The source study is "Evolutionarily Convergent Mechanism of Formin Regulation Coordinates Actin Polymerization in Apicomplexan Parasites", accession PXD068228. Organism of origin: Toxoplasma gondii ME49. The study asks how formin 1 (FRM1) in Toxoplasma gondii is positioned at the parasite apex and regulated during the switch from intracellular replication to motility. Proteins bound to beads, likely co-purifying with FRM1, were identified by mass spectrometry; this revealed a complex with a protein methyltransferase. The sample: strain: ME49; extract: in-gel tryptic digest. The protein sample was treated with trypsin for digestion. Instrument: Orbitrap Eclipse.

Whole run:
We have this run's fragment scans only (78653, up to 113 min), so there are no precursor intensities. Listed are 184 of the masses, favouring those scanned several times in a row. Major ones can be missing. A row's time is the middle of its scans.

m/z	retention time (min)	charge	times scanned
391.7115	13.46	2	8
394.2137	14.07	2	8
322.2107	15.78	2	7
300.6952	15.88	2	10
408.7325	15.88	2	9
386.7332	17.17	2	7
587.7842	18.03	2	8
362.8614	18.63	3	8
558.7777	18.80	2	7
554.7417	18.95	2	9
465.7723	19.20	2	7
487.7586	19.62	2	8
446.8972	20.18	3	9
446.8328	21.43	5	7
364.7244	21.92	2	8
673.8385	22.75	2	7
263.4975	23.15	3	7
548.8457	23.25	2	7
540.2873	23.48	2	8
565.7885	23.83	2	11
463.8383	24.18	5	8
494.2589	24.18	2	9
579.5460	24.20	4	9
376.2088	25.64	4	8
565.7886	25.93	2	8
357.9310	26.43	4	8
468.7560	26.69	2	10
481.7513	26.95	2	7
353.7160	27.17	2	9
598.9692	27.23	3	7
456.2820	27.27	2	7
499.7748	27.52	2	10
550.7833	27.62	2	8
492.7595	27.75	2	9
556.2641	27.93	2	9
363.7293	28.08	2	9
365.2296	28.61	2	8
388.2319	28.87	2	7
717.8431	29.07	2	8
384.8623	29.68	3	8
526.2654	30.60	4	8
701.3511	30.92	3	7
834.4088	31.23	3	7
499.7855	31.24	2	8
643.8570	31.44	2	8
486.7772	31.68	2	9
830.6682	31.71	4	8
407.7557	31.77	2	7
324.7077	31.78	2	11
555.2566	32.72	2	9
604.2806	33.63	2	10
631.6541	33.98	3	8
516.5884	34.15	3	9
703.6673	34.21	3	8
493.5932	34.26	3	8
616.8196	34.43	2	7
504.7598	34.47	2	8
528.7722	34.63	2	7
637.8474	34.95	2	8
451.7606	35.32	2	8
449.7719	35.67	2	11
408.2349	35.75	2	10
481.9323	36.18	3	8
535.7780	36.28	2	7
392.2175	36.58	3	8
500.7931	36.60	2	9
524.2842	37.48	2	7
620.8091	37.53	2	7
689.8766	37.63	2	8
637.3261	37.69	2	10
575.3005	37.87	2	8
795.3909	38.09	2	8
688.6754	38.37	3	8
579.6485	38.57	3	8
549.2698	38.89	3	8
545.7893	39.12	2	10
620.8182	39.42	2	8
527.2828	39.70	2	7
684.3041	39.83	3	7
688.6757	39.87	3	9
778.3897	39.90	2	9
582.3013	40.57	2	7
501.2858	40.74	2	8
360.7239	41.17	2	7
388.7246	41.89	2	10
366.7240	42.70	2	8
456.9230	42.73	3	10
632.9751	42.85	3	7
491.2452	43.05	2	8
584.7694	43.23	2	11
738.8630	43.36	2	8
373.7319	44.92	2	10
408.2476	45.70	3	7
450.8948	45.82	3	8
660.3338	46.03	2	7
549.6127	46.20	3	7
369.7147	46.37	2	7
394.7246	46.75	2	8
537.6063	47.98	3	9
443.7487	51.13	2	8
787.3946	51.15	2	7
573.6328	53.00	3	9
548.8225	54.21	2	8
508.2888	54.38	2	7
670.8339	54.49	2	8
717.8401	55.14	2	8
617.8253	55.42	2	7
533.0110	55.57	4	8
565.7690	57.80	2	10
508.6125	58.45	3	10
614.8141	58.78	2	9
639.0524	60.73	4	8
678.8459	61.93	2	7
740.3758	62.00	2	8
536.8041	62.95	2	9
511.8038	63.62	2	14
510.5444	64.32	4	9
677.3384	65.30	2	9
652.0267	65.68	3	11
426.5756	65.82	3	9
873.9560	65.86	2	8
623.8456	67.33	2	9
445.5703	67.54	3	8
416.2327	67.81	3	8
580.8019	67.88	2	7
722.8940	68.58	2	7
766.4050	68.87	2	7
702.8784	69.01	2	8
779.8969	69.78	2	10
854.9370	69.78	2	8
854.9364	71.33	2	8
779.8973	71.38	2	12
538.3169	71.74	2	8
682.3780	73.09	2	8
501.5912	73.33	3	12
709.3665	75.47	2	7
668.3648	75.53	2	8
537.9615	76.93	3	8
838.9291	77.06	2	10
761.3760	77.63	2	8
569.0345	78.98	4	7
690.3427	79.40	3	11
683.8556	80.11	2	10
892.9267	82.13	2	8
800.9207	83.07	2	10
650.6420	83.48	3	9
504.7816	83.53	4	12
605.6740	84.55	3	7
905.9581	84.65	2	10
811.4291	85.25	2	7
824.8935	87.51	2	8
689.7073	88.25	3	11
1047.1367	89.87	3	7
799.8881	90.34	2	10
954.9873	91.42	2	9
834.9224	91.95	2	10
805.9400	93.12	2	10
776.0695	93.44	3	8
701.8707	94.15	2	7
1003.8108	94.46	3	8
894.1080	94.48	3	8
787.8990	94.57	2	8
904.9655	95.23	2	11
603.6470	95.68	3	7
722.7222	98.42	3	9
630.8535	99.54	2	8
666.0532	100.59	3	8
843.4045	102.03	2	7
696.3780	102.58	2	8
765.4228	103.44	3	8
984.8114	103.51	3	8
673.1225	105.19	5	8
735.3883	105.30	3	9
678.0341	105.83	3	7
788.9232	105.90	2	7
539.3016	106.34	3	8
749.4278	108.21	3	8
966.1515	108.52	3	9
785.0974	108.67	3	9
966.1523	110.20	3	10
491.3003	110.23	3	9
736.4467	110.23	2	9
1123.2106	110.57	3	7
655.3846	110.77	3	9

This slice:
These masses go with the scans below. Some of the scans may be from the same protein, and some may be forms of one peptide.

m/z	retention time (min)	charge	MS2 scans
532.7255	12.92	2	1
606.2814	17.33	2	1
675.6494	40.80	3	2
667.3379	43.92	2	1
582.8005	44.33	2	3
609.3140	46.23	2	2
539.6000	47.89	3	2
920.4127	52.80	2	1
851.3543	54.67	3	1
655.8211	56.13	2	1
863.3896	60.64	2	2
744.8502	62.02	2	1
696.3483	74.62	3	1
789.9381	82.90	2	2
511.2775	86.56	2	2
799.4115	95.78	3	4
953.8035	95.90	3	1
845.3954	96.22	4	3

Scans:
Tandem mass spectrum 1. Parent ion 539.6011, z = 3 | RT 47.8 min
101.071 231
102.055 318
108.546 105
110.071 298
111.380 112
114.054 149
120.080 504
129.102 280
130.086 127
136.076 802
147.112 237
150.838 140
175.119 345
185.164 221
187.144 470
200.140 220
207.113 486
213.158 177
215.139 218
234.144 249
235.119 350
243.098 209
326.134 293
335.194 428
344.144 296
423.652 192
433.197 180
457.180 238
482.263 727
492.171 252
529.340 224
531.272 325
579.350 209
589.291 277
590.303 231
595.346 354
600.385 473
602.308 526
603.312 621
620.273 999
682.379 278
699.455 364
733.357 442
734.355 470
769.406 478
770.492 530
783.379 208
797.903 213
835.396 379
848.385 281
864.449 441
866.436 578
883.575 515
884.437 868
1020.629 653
ID: KTTC(cam)EIDSSLFTSK - very strong
Source protein: Micronemal protein 15 (MIC15, Q1PA41)
Identified fragments:
immonium E 102.06
immonium F 120.08
y1-H2O+ 129.10
y1-NH3+ 130.09
y1+ 147.11
y2+ 234.14
y3+ 335.19
y4+ 482.26
y5+ 595.35
b5+ 620.27
y6+ 682.38
b6+ 733.36
y7+ 769.41
b7+ 848.39
y8-H2O+ 866.44
y8+ 884.44
Looks chimeric with: AYQPHHLAVAAGLLR [z=3] - y1+ 175.12, y6+ 600.39, y7+ 699.46, y8+ 770.49, y9+ 883.58, y10+ 1020.63

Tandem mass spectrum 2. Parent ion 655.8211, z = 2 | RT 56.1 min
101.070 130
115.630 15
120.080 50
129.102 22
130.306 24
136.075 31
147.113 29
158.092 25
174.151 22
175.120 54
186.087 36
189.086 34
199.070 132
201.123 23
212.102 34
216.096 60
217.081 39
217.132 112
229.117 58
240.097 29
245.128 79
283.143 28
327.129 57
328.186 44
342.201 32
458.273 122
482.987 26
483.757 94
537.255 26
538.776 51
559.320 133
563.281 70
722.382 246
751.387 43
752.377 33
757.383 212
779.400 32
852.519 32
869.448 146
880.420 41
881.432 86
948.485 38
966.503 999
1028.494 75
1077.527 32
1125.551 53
ID: DTQPFYTPSVR - very strong
Source protein: Micronemal protein 15 (MIC15, Q1PA41)
Identified fragments:
immonium Q 101.07
immonium F 120.08
immonium Y 136.08
y1-NH3+ 158.09
y1+ 175.12
a2+ 189.09
b2-H2O+ 199.07
b2+ 217.08
PF-CO internal 217.13
PF internal 245.13
b3-H2O+ 327.13
y4+ 458.27
y8++ 483.76
y9-H2O++ 538.78
y5+ 559.32
y6+ 722.38
y7+ 869.45
y8-H2O+ 948.49
y8+ 966.50
y9-NH3+ 1077.53

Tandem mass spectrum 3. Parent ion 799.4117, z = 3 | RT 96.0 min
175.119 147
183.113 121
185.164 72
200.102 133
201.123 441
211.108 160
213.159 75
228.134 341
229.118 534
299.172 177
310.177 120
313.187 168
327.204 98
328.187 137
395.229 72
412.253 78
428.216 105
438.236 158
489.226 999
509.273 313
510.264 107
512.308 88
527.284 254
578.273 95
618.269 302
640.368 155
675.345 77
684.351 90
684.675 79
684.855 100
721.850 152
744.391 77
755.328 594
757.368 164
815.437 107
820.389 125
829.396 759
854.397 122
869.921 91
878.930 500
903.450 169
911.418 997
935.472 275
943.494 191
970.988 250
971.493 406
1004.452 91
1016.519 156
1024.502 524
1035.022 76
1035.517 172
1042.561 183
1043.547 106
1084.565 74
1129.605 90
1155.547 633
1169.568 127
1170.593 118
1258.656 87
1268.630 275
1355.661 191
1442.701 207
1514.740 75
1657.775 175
ID: EVVQALVGSASSIMLGVHEPGC(cam)R - strong
Source protein: Micronemal protein 15 (MIC15, Q1PA41)
Identified fragments:
y1+ 175.12
LV-CO internal 185.16
QA internal 200.10
a2+ 201.12
b2-H2O+ 211.11
LV internal 213.16
VQ internal 228.13
b2+ 229.12
VQA internal 299.17
b3-H2O+ 310.18
QAL internal 313.19
VVQ internal 327.20
b3+ 328.19
b4-H2O+ 438.24
y4+ 489.23
b5-H2O+ 509.27
b5+ 527.28
y10++ 578.27
y5+ 618.27
b6+ 640.37
y13++ 721.85
y6+ 755.33
y14++ 757.37
y16-H2O++ 820.39
y16++ 829.40
y7+ 854.40
y17-H2O++ 869.92
y17++ 878.93
y8+ 911.42
y18++ 935.47
y19++ 970.99
y19++ isotope 971.49
y9+ 1024.50
y20++ 1035.02
y20++ isotope 1035.52
y21++ 1084.57
y10+ 1155.55
y11+ 1268.63
y12+ 1355.66
y13+ 1442.70
y16+ 1657.78

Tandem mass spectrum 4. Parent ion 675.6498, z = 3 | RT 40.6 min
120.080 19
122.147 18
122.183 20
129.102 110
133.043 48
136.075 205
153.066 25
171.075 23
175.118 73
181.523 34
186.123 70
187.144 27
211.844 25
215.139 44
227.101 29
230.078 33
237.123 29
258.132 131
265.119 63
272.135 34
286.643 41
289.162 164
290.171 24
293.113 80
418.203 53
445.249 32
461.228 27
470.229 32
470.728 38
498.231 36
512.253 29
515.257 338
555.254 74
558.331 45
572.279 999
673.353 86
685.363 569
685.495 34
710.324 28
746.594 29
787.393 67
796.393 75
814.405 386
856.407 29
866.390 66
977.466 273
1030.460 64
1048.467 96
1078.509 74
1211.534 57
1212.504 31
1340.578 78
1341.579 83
ID: GKGTTLDNC(cam)TYELGPENR - very strong
Source protein: Micronemal protein 15 (MIC15, Q1PA41)
Identified fragments:
immonium C(cam) 133.04
immonium Y 136.08
y1+ 175.12
b2+ 186.12
TL-CO internal 187.14
TL internal 215.14
PE internal 227.10
DN internal 230.08
TY-CO internal 237.12
y4++ 258.13
TY internal 265.12
y2-NH3+ 272.14
y5++ 286.64
y2+ 289.16
YE internal 293.11
y3+ 418.20
y4-NH3+ 498.23
y4+ 515.26
y5-NH3+ 555.25
y5+ 572.28
b7+ 673.35
y6+ 685.36
b8+ 787.39
y7-H2O+ 796.39
y7+ 814.41
y8+ 977.47
b10-H2O+ 1030.46
b10+ 1048.47
y9+ 1078.51
b11+ 1211.53
b12+ 1340.58
b12+ isotope 1341.58

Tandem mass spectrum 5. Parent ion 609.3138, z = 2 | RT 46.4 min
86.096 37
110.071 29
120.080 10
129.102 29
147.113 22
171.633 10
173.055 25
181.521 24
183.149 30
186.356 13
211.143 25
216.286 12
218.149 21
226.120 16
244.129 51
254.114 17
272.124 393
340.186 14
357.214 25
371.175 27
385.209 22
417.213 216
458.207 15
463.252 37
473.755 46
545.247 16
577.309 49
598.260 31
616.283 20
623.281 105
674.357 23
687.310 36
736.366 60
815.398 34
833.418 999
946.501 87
ID: GDVLPLC(cam)SSAAK - weak; else GDVLPIC(cam)SSAAK - weak
Source protein: Micronemal protein 15 (MIC15, Q1PA41)
Identified fragments (top candidate):
immonium L/I 86.10
y1-H2O+ 129.10
y1+ 147.11
b2+ 173.06
LP-CO internal 183.15
LP internal 211.14
y2+ 218.15
a3+ 244.13
b3-H2O+ 254.11
b3+ 272.12
a4+ 357.21
PLC(cam) internal 371.18
b4+ 385.21
y8++ 417.21
PLC(cam)S internal 458.21
y5+ 463.25
y9++ 473.76
y6+ 623.28
y7+ 736.37
y8+ 833.42
y9+ 946.50

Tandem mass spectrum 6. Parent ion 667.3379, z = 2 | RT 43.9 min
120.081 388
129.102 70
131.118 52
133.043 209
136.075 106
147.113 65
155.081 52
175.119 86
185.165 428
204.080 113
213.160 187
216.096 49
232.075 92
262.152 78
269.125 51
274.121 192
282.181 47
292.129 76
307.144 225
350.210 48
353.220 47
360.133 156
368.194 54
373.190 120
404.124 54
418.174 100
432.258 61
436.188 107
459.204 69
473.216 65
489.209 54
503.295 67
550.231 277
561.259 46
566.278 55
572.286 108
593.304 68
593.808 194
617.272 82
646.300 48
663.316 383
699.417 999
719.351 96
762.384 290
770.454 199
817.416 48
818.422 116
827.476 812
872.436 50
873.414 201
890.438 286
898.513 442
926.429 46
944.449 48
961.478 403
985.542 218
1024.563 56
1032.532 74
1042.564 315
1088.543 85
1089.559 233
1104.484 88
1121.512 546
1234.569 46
ID: VLC(cam)AQVLNEC(cam)K - strong
Source protein: Micronemal protein 15 (MIC15, Q1PA41)
Identified fragments:
y1-H2O+ 129.10
immonium C(cam) 133.04
y1+ 147.11
a2+ 185.17
b2+ 213.16
y2+ 307.14
C(cam)AQ internal 360.13
b3+ 373.19
NEC(cam) internal 404.12
y3-H2O+ 418.17
y3+ 436.19
C(cam)AQV internal 459.20
LC(cam)AQ internal 473.22
y4+ 550.23
y9++ 561.26
b5+ 572.29
y5+ 663.32
y6+ 762.38
y7-H2O+ 872.44
y7-NH3+ 873.41
y7+ 890.44
y8-NH3+ 944.45
y8+ 961.48
y9-NH3+ 1104.48
y9+ 1121.51
Looks chimeric with: GSFGSAGAPVAAVSR [z=2] - y1+ 175.12, y2+ 262.15, b3+ 292.13, y4+ 432.26, y5+ 503.30, y7+ 699.42, y8+ 770.45, y9+ 827.48, y10+ 898.51, y11+ 985.54, y12+ 1042.56

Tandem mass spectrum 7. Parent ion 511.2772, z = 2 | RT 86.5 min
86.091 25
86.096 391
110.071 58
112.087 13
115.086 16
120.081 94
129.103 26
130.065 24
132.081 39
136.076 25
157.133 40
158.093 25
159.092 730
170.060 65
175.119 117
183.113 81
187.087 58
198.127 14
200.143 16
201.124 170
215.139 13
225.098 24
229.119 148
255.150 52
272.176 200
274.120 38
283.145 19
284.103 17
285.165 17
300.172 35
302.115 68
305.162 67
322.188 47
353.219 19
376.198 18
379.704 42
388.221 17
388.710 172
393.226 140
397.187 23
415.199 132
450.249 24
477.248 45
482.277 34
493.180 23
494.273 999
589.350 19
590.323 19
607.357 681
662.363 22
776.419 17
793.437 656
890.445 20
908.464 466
ID: LDWITAFR - very strong
Source protein: Micronemal protein 15 (MIC15, Q1PA41)
Identified fragments:
immonium L/I 86.10
immonium R-NH3 112.09
immonium F 120.08
y1-NH3+ 158.09
immonium W 159.09
y1+ 175.12
a2+ 201.12
IT internal 215.14
b2+ 229.12
WI-CO internal 272.18
DW-CO internal 274.12
WI internal 300.17
DW internal 302.12
y2-NH3+ 305.16
y2+ 322.19
y3-NH3+ 376.20
y6-H2O++ 388.22
y6-NH3++ 388.71
y3+ 393.23
b3-H2O+ 397.19
b3+ 415.20
y4-NH3+ 477.25
y4+ 494.27
y5-H2O+ 589.35
y5+ 607.36
y6+ 793.44
y7-H2O+ 890.45
y7+ 908.46

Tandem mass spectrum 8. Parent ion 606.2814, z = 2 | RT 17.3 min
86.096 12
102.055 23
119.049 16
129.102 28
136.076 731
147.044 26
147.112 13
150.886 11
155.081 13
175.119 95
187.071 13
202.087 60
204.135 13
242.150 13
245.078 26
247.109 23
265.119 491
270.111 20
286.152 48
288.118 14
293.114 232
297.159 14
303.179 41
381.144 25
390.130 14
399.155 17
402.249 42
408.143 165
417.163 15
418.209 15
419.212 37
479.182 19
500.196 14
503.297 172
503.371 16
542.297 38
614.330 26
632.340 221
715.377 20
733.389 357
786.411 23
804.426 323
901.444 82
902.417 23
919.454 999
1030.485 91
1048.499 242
ID: YEDATETVQR - very strong
Source protein: Micronemal protein 15 (MIC15, Q1PA41)
Identified fragments:
immonium E 102.06
immonium Y 136.08
y1+ 175.12
DA internal 187.07
ED internal 245.08
a2+ 265.12
DAT-H2O internal 270.11
y2-NH3+ 286.15
DAT internal 288.12
b2+ 293.11
y2+ 303.18
b3-H2O+ 390.13
y3+ 402.25
b3+ 408.14
EDAT internal 417.16
b4+ 479.18
y4+ 503.30
y5-H2O+ 614.33
y5+ 632.34
y6-H2O+ 715.38
y6+ 733.39
y7-H2O+ 786.41
y7+ 804.43
y8-H2O+ 901.44
y8+ 919.45
y9-H2O+ 1030.49
y9+ 1048.50

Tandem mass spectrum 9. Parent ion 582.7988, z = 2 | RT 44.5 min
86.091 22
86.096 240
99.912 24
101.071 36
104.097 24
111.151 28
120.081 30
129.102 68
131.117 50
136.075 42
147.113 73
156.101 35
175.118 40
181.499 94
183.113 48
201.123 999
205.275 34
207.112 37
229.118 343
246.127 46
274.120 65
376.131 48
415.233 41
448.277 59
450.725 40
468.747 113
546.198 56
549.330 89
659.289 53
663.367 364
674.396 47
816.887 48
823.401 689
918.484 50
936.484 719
ID: DILC(cam)NTSTIK - very strong
Source protein: Micronemal protein 15 (MIC15, Q1PA41)
Identified fragments:
immonium L/I 86.10
y1-H2O+ 129.10
y1+ 147.11
a2+ 201.12
b2+ 229.12
LC(cam)-CO internal 246.13
LC(cam) internal 274.12
C(cam)NT internal 376.13
y4+ 448.28
y8++ 468.75
y5+ 549.33
y6+ 663.37
y7+ 823.40
y8+ 936.48

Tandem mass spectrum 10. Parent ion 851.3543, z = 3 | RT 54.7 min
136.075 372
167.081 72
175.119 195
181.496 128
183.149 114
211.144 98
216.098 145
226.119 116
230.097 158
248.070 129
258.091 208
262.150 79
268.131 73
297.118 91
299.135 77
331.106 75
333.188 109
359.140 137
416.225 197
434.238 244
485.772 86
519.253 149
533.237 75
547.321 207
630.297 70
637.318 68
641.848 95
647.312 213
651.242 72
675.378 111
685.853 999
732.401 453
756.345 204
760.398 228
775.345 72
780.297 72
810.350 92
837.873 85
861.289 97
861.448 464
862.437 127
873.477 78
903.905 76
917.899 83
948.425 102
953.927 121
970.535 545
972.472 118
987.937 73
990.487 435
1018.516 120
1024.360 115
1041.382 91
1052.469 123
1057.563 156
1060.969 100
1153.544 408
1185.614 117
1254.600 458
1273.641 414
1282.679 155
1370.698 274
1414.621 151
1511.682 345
ID: SC(cam)TC(cam)PNSAYPC(cam)TYEEGQLTASR - very strong
Source protein: Micronemal protein 15 (MIC15, Q1PA41)
Identified fragments:
immonium Y 136.08
y1+ 175.12
C(cam)P-CO internal 230.10
b2+ 248.07
C(cam)P internal 258.09
y2+ 262.15
PNS internal 299.14
b3-H2O+ 331.11
y3+ 333.19
TC(cam)P internal 359.14
y4-H2O+ 416.23
y4+ 434.24
PNSAY internal 533.24
y5+ 547.32
PC(cam)TYE internal 651.24
y6+ 675.38
y7+ 732.40
y13++ 756.35
y14++ 837.87
b8-NH3+ 861.29
y8+ 861.45
y9-H2O+ 972.47
y9+ 990.49
b9-NH3+ 1024.36
b9+ 1041.38
y10+ 1153.54
y11+ 1254.60
y12+ 1414.62
y13+ 1511.68
Looks chimeric with: SQGGQQYFHGAYSHASGAASQPGASPLLQGGTER [z=4] - b2+ 216.10, y5+ 519.25, y6+ 647.31, y7+ 760.40, y8+ 873.48, y9+ 970.54, y10+ 1057.56, y13+ 1282.68

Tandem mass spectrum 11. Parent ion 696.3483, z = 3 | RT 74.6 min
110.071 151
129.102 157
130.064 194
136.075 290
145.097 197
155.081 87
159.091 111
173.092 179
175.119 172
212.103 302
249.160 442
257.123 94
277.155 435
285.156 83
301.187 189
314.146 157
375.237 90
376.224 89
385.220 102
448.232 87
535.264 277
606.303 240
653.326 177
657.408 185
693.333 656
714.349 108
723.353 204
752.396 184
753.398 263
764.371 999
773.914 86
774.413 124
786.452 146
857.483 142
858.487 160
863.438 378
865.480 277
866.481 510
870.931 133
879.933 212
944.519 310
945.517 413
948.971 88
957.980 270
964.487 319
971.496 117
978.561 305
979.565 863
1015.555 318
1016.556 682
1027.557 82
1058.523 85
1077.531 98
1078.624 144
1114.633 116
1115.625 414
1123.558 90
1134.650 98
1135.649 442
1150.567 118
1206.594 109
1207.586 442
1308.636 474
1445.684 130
ID: ATGVAELHTGWTVASASWSR - very strong
Source protein: Micronemal protein 15 (MIC15, Q1PA41)
Identified fragments:
immonium H 110.07
a2+ 145.10
b2-H2O+ 155.08
immonium W 159.09
b2+ 173.09
y1+ 175.12
b3-H2O+ 212.10
y3+ 448.23
y4+ 535.26
y5+ 606.30
y6+ 693.33
y13-H2O++ 714.35
y13++ 723.35
y7+ 764.37
y8+ 863.44
y16-H2O++ 870.93
y16++ 879.93
y18-H2O++ 948.97
y18++ 957.98
y9+ 964.49
b11+ 1123.56
y10+ 1150.57
b12-H2O+ 1206.59
y11+ 1207.59
y12+ 1308.64
y13+ 1445.68

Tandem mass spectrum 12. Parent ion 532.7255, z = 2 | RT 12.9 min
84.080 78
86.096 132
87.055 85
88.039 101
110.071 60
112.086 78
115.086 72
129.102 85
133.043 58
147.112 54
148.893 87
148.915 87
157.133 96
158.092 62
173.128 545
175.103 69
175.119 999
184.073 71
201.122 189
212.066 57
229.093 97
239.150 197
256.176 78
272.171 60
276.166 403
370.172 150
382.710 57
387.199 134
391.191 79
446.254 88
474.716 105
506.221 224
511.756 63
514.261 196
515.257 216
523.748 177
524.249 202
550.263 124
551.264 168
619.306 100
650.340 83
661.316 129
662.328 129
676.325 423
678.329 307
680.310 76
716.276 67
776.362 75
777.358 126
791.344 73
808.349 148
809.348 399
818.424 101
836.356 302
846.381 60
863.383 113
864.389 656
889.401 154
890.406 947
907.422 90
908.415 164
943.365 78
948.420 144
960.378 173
ID: NNC(cam)GLDDTR - very strong
Source protein: Micronemal protein 15 (MIC15, Q1PA41)
Identified fragments:
immonium L/I 86.10
a1+ 87.06
immonium D 88.04
immonium R-NH3 112.09
immonium C(cam) 133.04
y1-NH3+ 158.09
y1+ 175.12
b2-NH3+ 212.07
b2+ 229.09
y2+ 276.17
y3+ 391.19
y4+ 506.22
y5+ 619.31
y6+ 676.33
y7+ 836.36

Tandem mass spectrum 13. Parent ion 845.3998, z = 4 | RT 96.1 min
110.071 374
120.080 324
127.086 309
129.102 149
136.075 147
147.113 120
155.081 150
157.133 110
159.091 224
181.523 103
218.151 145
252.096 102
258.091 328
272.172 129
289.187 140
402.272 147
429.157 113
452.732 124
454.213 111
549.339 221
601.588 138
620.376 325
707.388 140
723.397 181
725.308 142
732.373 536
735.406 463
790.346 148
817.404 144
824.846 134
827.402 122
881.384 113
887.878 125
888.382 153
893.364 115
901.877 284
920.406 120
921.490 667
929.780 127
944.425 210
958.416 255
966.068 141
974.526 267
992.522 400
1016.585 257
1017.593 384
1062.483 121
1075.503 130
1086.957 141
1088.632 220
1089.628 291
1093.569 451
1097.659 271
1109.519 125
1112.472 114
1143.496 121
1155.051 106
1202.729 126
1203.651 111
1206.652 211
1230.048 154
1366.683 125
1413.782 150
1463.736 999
ID: GPNC(cam)YVIEHGSQYC(cam)HLPC(cam)LTAWDAFLAAK - strong
Source protein: Micronemal protein 15 (MIC15, Q1PA41)
Identified fragments:
immonium H 110.07
immonium F 120.08
a2+ 127.09
y1-H2O+ 129.10
immonium Y 136.08
y1+ 147.11
b2+ 155.08
immonium W 159.09
y2+ 218.15
b3-NH3+ 252.10
PC(cam) internal 258.09
y3+ 289.19
y4+ 402.27
b4+ 429.16
y8-NH3++ 452.73
y5+ 549.34
b15+++ 601.59
y6+ 620.38
y13++ 732.37
y7+ 735.41
b15-NH3++ 893.36
b15++ 901.88
b23+++ 920.41
y8+ 921.49
y24+++ 929.78
b16++ 958.42
y9+ 992.52
y27+++ 1075.50
b18++ 1086.96
y10+ 1093.57
b19++ 1143.50
y20++ 1155.05
y11+ 1206.65
y12+ 1366.68
y13+ 1463.74

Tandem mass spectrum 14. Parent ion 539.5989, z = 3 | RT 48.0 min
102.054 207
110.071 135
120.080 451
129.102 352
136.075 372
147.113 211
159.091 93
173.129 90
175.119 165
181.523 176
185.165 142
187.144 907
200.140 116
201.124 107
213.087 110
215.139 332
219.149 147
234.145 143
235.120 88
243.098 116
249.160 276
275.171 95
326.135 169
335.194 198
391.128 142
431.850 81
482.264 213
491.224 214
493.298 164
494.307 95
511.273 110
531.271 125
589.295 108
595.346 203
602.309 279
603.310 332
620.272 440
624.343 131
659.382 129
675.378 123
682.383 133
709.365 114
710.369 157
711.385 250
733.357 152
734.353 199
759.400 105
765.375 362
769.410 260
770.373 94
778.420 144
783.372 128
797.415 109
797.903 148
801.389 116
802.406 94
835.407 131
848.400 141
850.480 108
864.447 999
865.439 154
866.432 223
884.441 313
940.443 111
Same precursor as scan 1 and at about the same time. The peaks in common include that scan's y1+, y2+, y3+, y4+, y5+, y6+, y7+ and y8+.
ID: KTTC(cam)EIDSSLFTSK - very strong
Source protein: Micronemal protein 15 (MIC15, Q1PA41)
Identified fragments:
immonium E 102.05
immonium F 120.08
y1-H2O+ 129.10
y1+ 147.11
y2+ 234.15
y3+ 335.19
TC(cam)E internal 391.13
y4+ 482.26
b4+ 491.22
y5+ 595.35
b5+ 620.27
y6+ 682.38
b6+ 733.36
y7+ 769.41
y8-H2O+ 866.43
y8+ 884.44

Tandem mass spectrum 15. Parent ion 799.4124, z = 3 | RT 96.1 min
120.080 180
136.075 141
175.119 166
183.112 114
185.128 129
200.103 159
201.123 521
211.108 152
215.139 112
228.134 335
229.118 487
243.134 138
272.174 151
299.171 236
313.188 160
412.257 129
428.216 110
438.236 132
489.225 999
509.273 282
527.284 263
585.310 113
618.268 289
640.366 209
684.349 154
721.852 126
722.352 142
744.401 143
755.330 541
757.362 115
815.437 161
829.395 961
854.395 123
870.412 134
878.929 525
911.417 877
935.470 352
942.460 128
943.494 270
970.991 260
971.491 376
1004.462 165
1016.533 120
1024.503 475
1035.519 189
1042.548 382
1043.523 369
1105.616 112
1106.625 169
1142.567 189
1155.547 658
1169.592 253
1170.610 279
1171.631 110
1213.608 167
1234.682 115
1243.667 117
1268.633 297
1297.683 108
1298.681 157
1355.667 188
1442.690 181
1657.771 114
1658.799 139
Same precursor as scan 3 and at about the same time. Shared peaks include that scan's y13+, y13++, y14++, y16+, y16++, y17++, y18++ and y19++.
ID: EVVQALVGSASSIMLGVHEPGC(cam)R - strong
Source protein: Micronemal protein 15 (MIC15, Q1PA41)
Identified fragments:
y1+ 175.12
AL internal 185.13
QA internal 200.10
a2+ 201.12
b2-H2O+ 211.11
VQ internal 228.13
b2+ 229.12
VQA internal 299.17
QAL internal 313.19
VQAL internal 412.26
b4-H2O+ 438.24
y4+ 489.23
b5-H2O+ 509.27
b5+ 527.28
y5+ 618.27
b6+ 640.37
y13++ 721.85
y13++ isotope 722.35
y6+ 755.33
y14++ 757.36
y16++ 829.40
y7+ 854.40
y17-NH3++ 870.41
y17++ 878.93
y8+ 911.42
y18++ 935.47
y19++ 970.99
y19++ isotope 971.49
y9+ 1024.50
y10+ 1155.55
y11+ 1268.63
y12+ 1355.67
y13+ 1442.69
y16+ 1657.77

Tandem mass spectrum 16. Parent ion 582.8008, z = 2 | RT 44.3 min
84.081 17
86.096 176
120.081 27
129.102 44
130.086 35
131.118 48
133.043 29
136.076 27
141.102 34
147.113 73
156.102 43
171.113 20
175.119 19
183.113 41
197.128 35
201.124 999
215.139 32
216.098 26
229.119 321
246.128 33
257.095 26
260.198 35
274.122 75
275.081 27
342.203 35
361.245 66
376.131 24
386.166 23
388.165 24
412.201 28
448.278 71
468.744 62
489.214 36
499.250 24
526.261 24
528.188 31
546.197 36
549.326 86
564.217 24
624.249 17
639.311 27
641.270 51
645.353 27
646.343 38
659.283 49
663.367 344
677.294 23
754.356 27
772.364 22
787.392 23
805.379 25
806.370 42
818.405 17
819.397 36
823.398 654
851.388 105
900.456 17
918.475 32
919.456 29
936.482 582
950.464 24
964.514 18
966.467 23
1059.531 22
Same precursor as scan 9 and at about the same time. The peaks in common include scan 9's b2+, y1+, y4+, y5+, y6+, y7+, y8+ and y8++.
ID: DILC(cam)NTSTIK - very strong
Source protein: Micronemal protein 15 (MIC15, Q1PA41)
Identified fragments:
immonium K-NH3 84.08
immonium L/I 86.10
y1-H2O+ 129.10
y1-NH3+ 130.09
immonium C(cam) 133.04
y1+ 147.11
TI-H2O internal 197.13
a2+ 201.12
TI internal 215.14
NT internal 216.10
b2+ 229.12
LC(cam)-CO internal 246.13
y2+ 260.20
LC(cam) internal 274.12
C(cam)N internal 275.08
b3+ 342.20
y3+ 361.25
C(cam)NT internal 376.13
LC(cam)N internal 388.17
y7++ 412.20
y4+ 448.28
y8++ 468.74
LC(cam)NT internal 489.21
y5+ 549.33
y6-H2O+ 645.35
y6-NH3+ 646.34
y6+ 663.37
y7-H2O+ 805.38
y7-NH3+ 806.37
y7+ 823.40
y8-H2O+ 918.48
y8-NH3+ 919.46
y8+ 936.48

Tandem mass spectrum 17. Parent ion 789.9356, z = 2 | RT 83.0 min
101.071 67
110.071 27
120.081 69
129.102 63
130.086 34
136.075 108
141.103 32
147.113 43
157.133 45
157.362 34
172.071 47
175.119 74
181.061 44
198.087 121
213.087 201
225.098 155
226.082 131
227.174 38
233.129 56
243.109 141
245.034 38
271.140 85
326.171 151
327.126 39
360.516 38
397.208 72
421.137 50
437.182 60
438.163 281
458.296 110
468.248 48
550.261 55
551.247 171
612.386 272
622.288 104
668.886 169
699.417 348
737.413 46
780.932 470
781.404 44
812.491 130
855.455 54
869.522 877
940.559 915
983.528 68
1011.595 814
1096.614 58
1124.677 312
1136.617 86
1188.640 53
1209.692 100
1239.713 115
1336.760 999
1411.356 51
ID: QNPDLAAGLSPLLNR - very strong
Source protein: Micronemal protein 15 (MIC15, Q1PA41)
Identified fragments:
a1+ 101.07
y1+ 175.12
PD internal 213.09
b2-H2O+ 225.10
b2-NH3+ 226.08
LL internal 227.17
b2+ 243.11
PDL internal 326.17
PDLA internal 397.21
b4-H2O+ 437.18
b4-NH3+ 438.16
PDLAA internal 468.25
b5-H2O+ 550.26
b5-NH3+ 551.25
y5+ 612.39
b6-NH3+ 622.29
y13++ 668.89
y6+ 699.42
precursor-H2O++ 780.93
y8+ 869.52
y9+ 940.56
y10+ 1011.60
y11+ 1124.68
y12+ 1239.71
y13+ 1336.76

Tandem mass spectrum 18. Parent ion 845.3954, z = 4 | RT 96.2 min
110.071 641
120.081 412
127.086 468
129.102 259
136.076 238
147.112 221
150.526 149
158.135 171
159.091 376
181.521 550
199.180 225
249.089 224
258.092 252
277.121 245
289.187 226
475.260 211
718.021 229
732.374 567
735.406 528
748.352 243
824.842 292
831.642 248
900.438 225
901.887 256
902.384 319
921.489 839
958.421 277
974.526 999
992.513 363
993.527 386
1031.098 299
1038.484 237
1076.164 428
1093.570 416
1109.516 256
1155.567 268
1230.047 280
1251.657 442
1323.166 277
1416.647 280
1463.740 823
Same precursor as scan 13 and at about the same time. The peaks in common include scan 13's y1+, y3+, y7+, y8+, y9+, y10+, y13+ and y13++.
ID: GPNC(cam)YVIEHGSQYC(cam)HLPC(cam)LTAWDAFLAAK - strong
Source protein: Micronemal protein 15 (MIC15, Q1PA41)
Identified fragments:
immonium H 110.07
immonium F 120.08
a2+ 127.09
y1-H2O+ 129.10
immonium Y 136.08
y1+ 147.11
immonium W 159.09
PC(cam) internal 258.09
y3+ 289.19
y13++ 732.37
y7+ 735.41
b14-NH3++ 824.84
b15++ 901.89
b15++ isotope 902.38
y8+ 921.49
b16++ 958.42
y9-H2O+ 974.53
y9+ 992.51
y10+ 1093.57
y13+ 1463.74

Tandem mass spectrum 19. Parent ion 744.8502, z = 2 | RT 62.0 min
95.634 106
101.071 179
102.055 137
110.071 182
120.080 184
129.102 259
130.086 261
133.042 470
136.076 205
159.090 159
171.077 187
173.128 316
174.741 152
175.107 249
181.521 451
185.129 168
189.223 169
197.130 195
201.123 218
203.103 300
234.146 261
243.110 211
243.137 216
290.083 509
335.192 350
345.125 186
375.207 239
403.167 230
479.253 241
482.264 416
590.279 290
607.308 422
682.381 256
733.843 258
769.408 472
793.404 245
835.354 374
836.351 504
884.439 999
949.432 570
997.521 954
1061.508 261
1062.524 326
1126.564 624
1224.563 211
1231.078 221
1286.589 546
Against scan 14, this peptide measures about 128.09 Da lighter. The peaks in common include that scan's y2+, y3+, y4+, y6+, y7+ and y8+.
ID: TTC(cam)EIDSSLFTSK - very strong
Source protein: Micronemal protein 15 (MIC15, Q1PA41)
Identified fragments:
immonium E 102.06
immonium F 120.08
y1-H2O+ 129.10
y1-NH3+ 130.09
immonium C(cam) 133.04
SL-CO internal 173.13
a2+ 175.11
SL internal 201.12
b2+ 203.10
y2+ 234.15
C(cam)E internal 290.08
y3+ 335.19
b3-H2O+ 345.13
C(cam)EI internal 403.17
y4+ 482.26
y6+ 682.38
y7+ 769.41
y8+ 884.44
y9+ 997.52
y10+ 1126.56
y11+ 1286.59

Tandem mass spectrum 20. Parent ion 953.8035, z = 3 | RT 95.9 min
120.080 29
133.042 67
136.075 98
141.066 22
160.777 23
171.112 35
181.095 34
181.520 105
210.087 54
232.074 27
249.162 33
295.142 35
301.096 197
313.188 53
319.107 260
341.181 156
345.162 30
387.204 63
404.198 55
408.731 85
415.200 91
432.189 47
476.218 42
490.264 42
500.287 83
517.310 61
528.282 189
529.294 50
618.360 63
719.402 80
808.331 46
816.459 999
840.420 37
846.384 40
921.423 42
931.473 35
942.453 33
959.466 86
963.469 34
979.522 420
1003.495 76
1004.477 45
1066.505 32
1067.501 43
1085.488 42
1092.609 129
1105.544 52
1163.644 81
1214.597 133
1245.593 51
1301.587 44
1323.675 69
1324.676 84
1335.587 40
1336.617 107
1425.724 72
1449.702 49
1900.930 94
ID: GTC(cam)IPGPYLPTDYTC(cam)ALYPTTGVVSR - strong
Identified fragments:
immonium C(cam) 133.04
immonium Y 136.08
b2-H2O+ 141.07
C(cam)A internal 232.07
b3-H2O+ 301.10
b3+ 319.11
C(cam)AL internal 345.16
a4+ 404.20
y8++ 408.73
PGPY internal 415.20
b4+ 432.19
y9++ 490.26
y5-NH3+ 500.29
y5+ 517.31
PGPYL internal 528.28
y6+ 618.36
y7+ 719.40
y8+ 816.46
b8+ 846.38
a9+ 931.47
y17-NH3++ 942.45
b9+ 959.47
y9+ 979.52
y10+ 1092.61
y11+ 1163.64
y22++ 1214.60
y12+ 1323.68
y12+ isotope 1324.68
y17+ 1900.93

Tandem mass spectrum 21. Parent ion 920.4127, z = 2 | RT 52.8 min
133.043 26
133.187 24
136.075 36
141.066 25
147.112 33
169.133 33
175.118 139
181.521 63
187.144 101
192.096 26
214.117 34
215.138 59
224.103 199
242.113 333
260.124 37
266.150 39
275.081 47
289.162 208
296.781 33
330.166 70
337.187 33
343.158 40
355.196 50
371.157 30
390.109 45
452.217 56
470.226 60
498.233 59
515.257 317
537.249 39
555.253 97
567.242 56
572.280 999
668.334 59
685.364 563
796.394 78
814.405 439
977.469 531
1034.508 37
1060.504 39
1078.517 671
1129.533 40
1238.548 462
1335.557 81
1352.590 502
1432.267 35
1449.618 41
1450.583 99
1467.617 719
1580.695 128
Against scan 4, this peptide measures about 185.12 Da lighter. Recurring here: that scan's y1+, y2+, y4+, y5+, y6+, y7+, y8+ and y9+.
ID: GTTLDNC(cam)TYELGPENR - very strong
Source protein: Micronemal protein 15 (MIC15, Q1PA41)
Identified fragments:
immonium C(cam) 133.04
immonium Y 136.08
b2-H2O+ 141.07
y1+ 175.12
TL-CO internal 187.14
TL internal 215.14
b3-H2O+ 242.11
b3+ 260.12
NC(cam) internal 275.08
y2+ 289.16
TLD internal 330.17
LDN internal 343.16
b4-H2O+ 355.20
DNC(cam) internal 390.11
b5-H2O+ 470.23
y4-NH3+ 498.23
y4+ 515.26
y5-NH3+ 555.25
y5+ 572.28
y6-NH3+ 668.33
y6+ 685.36
y7-H2O+ 796.39
y7+ 814.41
y8+ 977.47
y9-H2O+ 1060.50
y9+ 1078.52
y10+ 1238.55
y11-NH3+ 1335.56
y11+ 1352.59
y12-H2O+ 1449.62
y12-NH3+ 1450.58
y12+ 1467.62
y13+ 1580.70

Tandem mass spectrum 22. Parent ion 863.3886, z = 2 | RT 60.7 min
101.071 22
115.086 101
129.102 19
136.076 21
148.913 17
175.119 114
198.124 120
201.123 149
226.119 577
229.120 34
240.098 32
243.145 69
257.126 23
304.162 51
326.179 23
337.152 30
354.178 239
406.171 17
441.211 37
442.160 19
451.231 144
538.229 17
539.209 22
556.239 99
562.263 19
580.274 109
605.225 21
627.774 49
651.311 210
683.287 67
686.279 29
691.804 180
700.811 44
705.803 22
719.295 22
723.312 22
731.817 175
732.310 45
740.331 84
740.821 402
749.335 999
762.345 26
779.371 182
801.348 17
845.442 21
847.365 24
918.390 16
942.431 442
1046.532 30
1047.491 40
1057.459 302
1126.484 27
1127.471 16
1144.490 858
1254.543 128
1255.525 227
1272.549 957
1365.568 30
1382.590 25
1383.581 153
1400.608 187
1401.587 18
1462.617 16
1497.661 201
ID: DLPQQSDYQAEFER - very strong
Source protein: Micronemal protein 15 (MIC15, Q1PA41)
Identified fragments:
immonium Q 101.07
immonium Y 136.08
y1+ 175.12
PQ-CO internal 198.12
a2+ 201.12
PQ internal 226.12
b2+ 229.12
QQ internal 257.13
y2+ 304.16
PQQ internal 354.18
PQQS internal 441.21
y3+ 451.23
PQQSD internal 556.24
y4-H2O+ 562.26
y4+ 580.27
y10-H2O++ 627.77
y5+ 651.31
y11-H2O++ 691.80
y11++ 700.81
y12-H2O++ 740.33
y12-NH3++ 740.82
y12++ 749.34
y6-NH3+ 762.35
y6+ 779.37
y7+ 942.43
y8+ 1057.46
y9-H2O+ 1126.48
y9-NH3+ 1127.47
y9+ 1144.49
y10-H2O+ 1254.54
y10-NH3+ 1255.53
y10+ 1272.55
y11-H2O+ 1382.59
y11-NH3+ 1383.58
y11+ 1400.61
y12+ 1497.66

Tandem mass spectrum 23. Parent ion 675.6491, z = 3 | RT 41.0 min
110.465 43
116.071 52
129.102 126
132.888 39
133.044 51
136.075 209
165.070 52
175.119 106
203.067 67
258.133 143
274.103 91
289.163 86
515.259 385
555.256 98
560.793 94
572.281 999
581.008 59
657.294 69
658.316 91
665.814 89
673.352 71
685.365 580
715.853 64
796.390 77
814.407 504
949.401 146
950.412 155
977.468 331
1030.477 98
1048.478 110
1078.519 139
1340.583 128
Same precursor as scan 4 and at about the same time. Recurring here: scan 4's y2+, y4+, y4++, y5+, y6+, y7+, y8+ and y9+.
ID: GKGTTLDNC(cam)TYELGPENR - very strong
Source protein: Micronemal protein 15 (MIC15, Q1PA41)
Identified fragments:
immonium C(cam) 133.04
immonium Y 136.08
y1+ 175.12
y4++ 258.13
y2+ 289.16
y4+ 515.26
y5-NH3+ 555.26
y5+ 572.28
b7+ 673.35
y6+ 685.37
y7-H2O+ 796.39
y7+ 814.41
y8+ 977.47
b10+ 1048.48
y9+ 1078.52
b12+ 1340.58

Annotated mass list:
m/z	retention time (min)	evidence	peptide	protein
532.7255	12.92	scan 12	NNC(cam)GLDDTR	MIC15
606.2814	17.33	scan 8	YEDATETVQR	MIC15
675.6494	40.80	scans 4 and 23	GKGTTLDNC(cam)TYELGPENR	MIC15
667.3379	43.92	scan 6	VLC(cam)AQVLNEC(cam)K	MIC15
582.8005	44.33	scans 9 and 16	DILC(cam)NTSTIK	MIC15
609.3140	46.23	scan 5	GDVLPLC(cam)SSAAK (I or L uncertain)	MIC15
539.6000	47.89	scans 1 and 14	KTTC(cam)EIDSSLFTSK	MIC15
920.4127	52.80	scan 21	GTTLDNC(cam)TYELGPENR	MIC15
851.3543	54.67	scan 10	SC(cam)TC(cam)PNSAYPC(cam)TYEEGQLTASR	MIC15
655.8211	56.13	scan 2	DTQPFYTPSVR	MIC15
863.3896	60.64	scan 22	DLPQQSDYQAEFER	MIC15
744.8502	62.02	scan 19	TTC(cam)EIDSSLFTSK	MIC15
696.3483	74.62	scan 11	ATGVAELHTGWTVASASWSR	MIC15
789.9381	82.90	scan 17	QNPDLAAGLSPLLNR	MIC15
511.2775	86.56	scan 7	LDWITAFR	MIC15
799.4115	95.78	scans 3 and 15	EVVQALVGSASSIMLGVHEPGC(cam)R	MIC15
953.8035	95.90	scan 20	GTC(cam)IPGPYLPTDYTC(cam)ALYPTTGVVSR	-
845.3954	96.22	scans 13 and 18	GPNC(cam)YVIEHGSQYC(cam)HLPC(cam)LTAWDAFLAAK	MIC15

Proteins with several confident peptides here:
- Scans 1, 2, 3, 4, 5, 6, 7, 8, 9, 10, 11, 12, 13, 14, 15, 16, 17, 18, 19, 21, 22 and 23: 17 peptides of Micronemal protein 15 (MIC15, Q1PA41). These scans cover residues 624-666, 732-764, 774-797, 831-852, 1011-1018, 1078-1089, 1102-1112, 1135-1172, 1192-1202, 1216-1224 and 1333-1347 of its 2909 residues.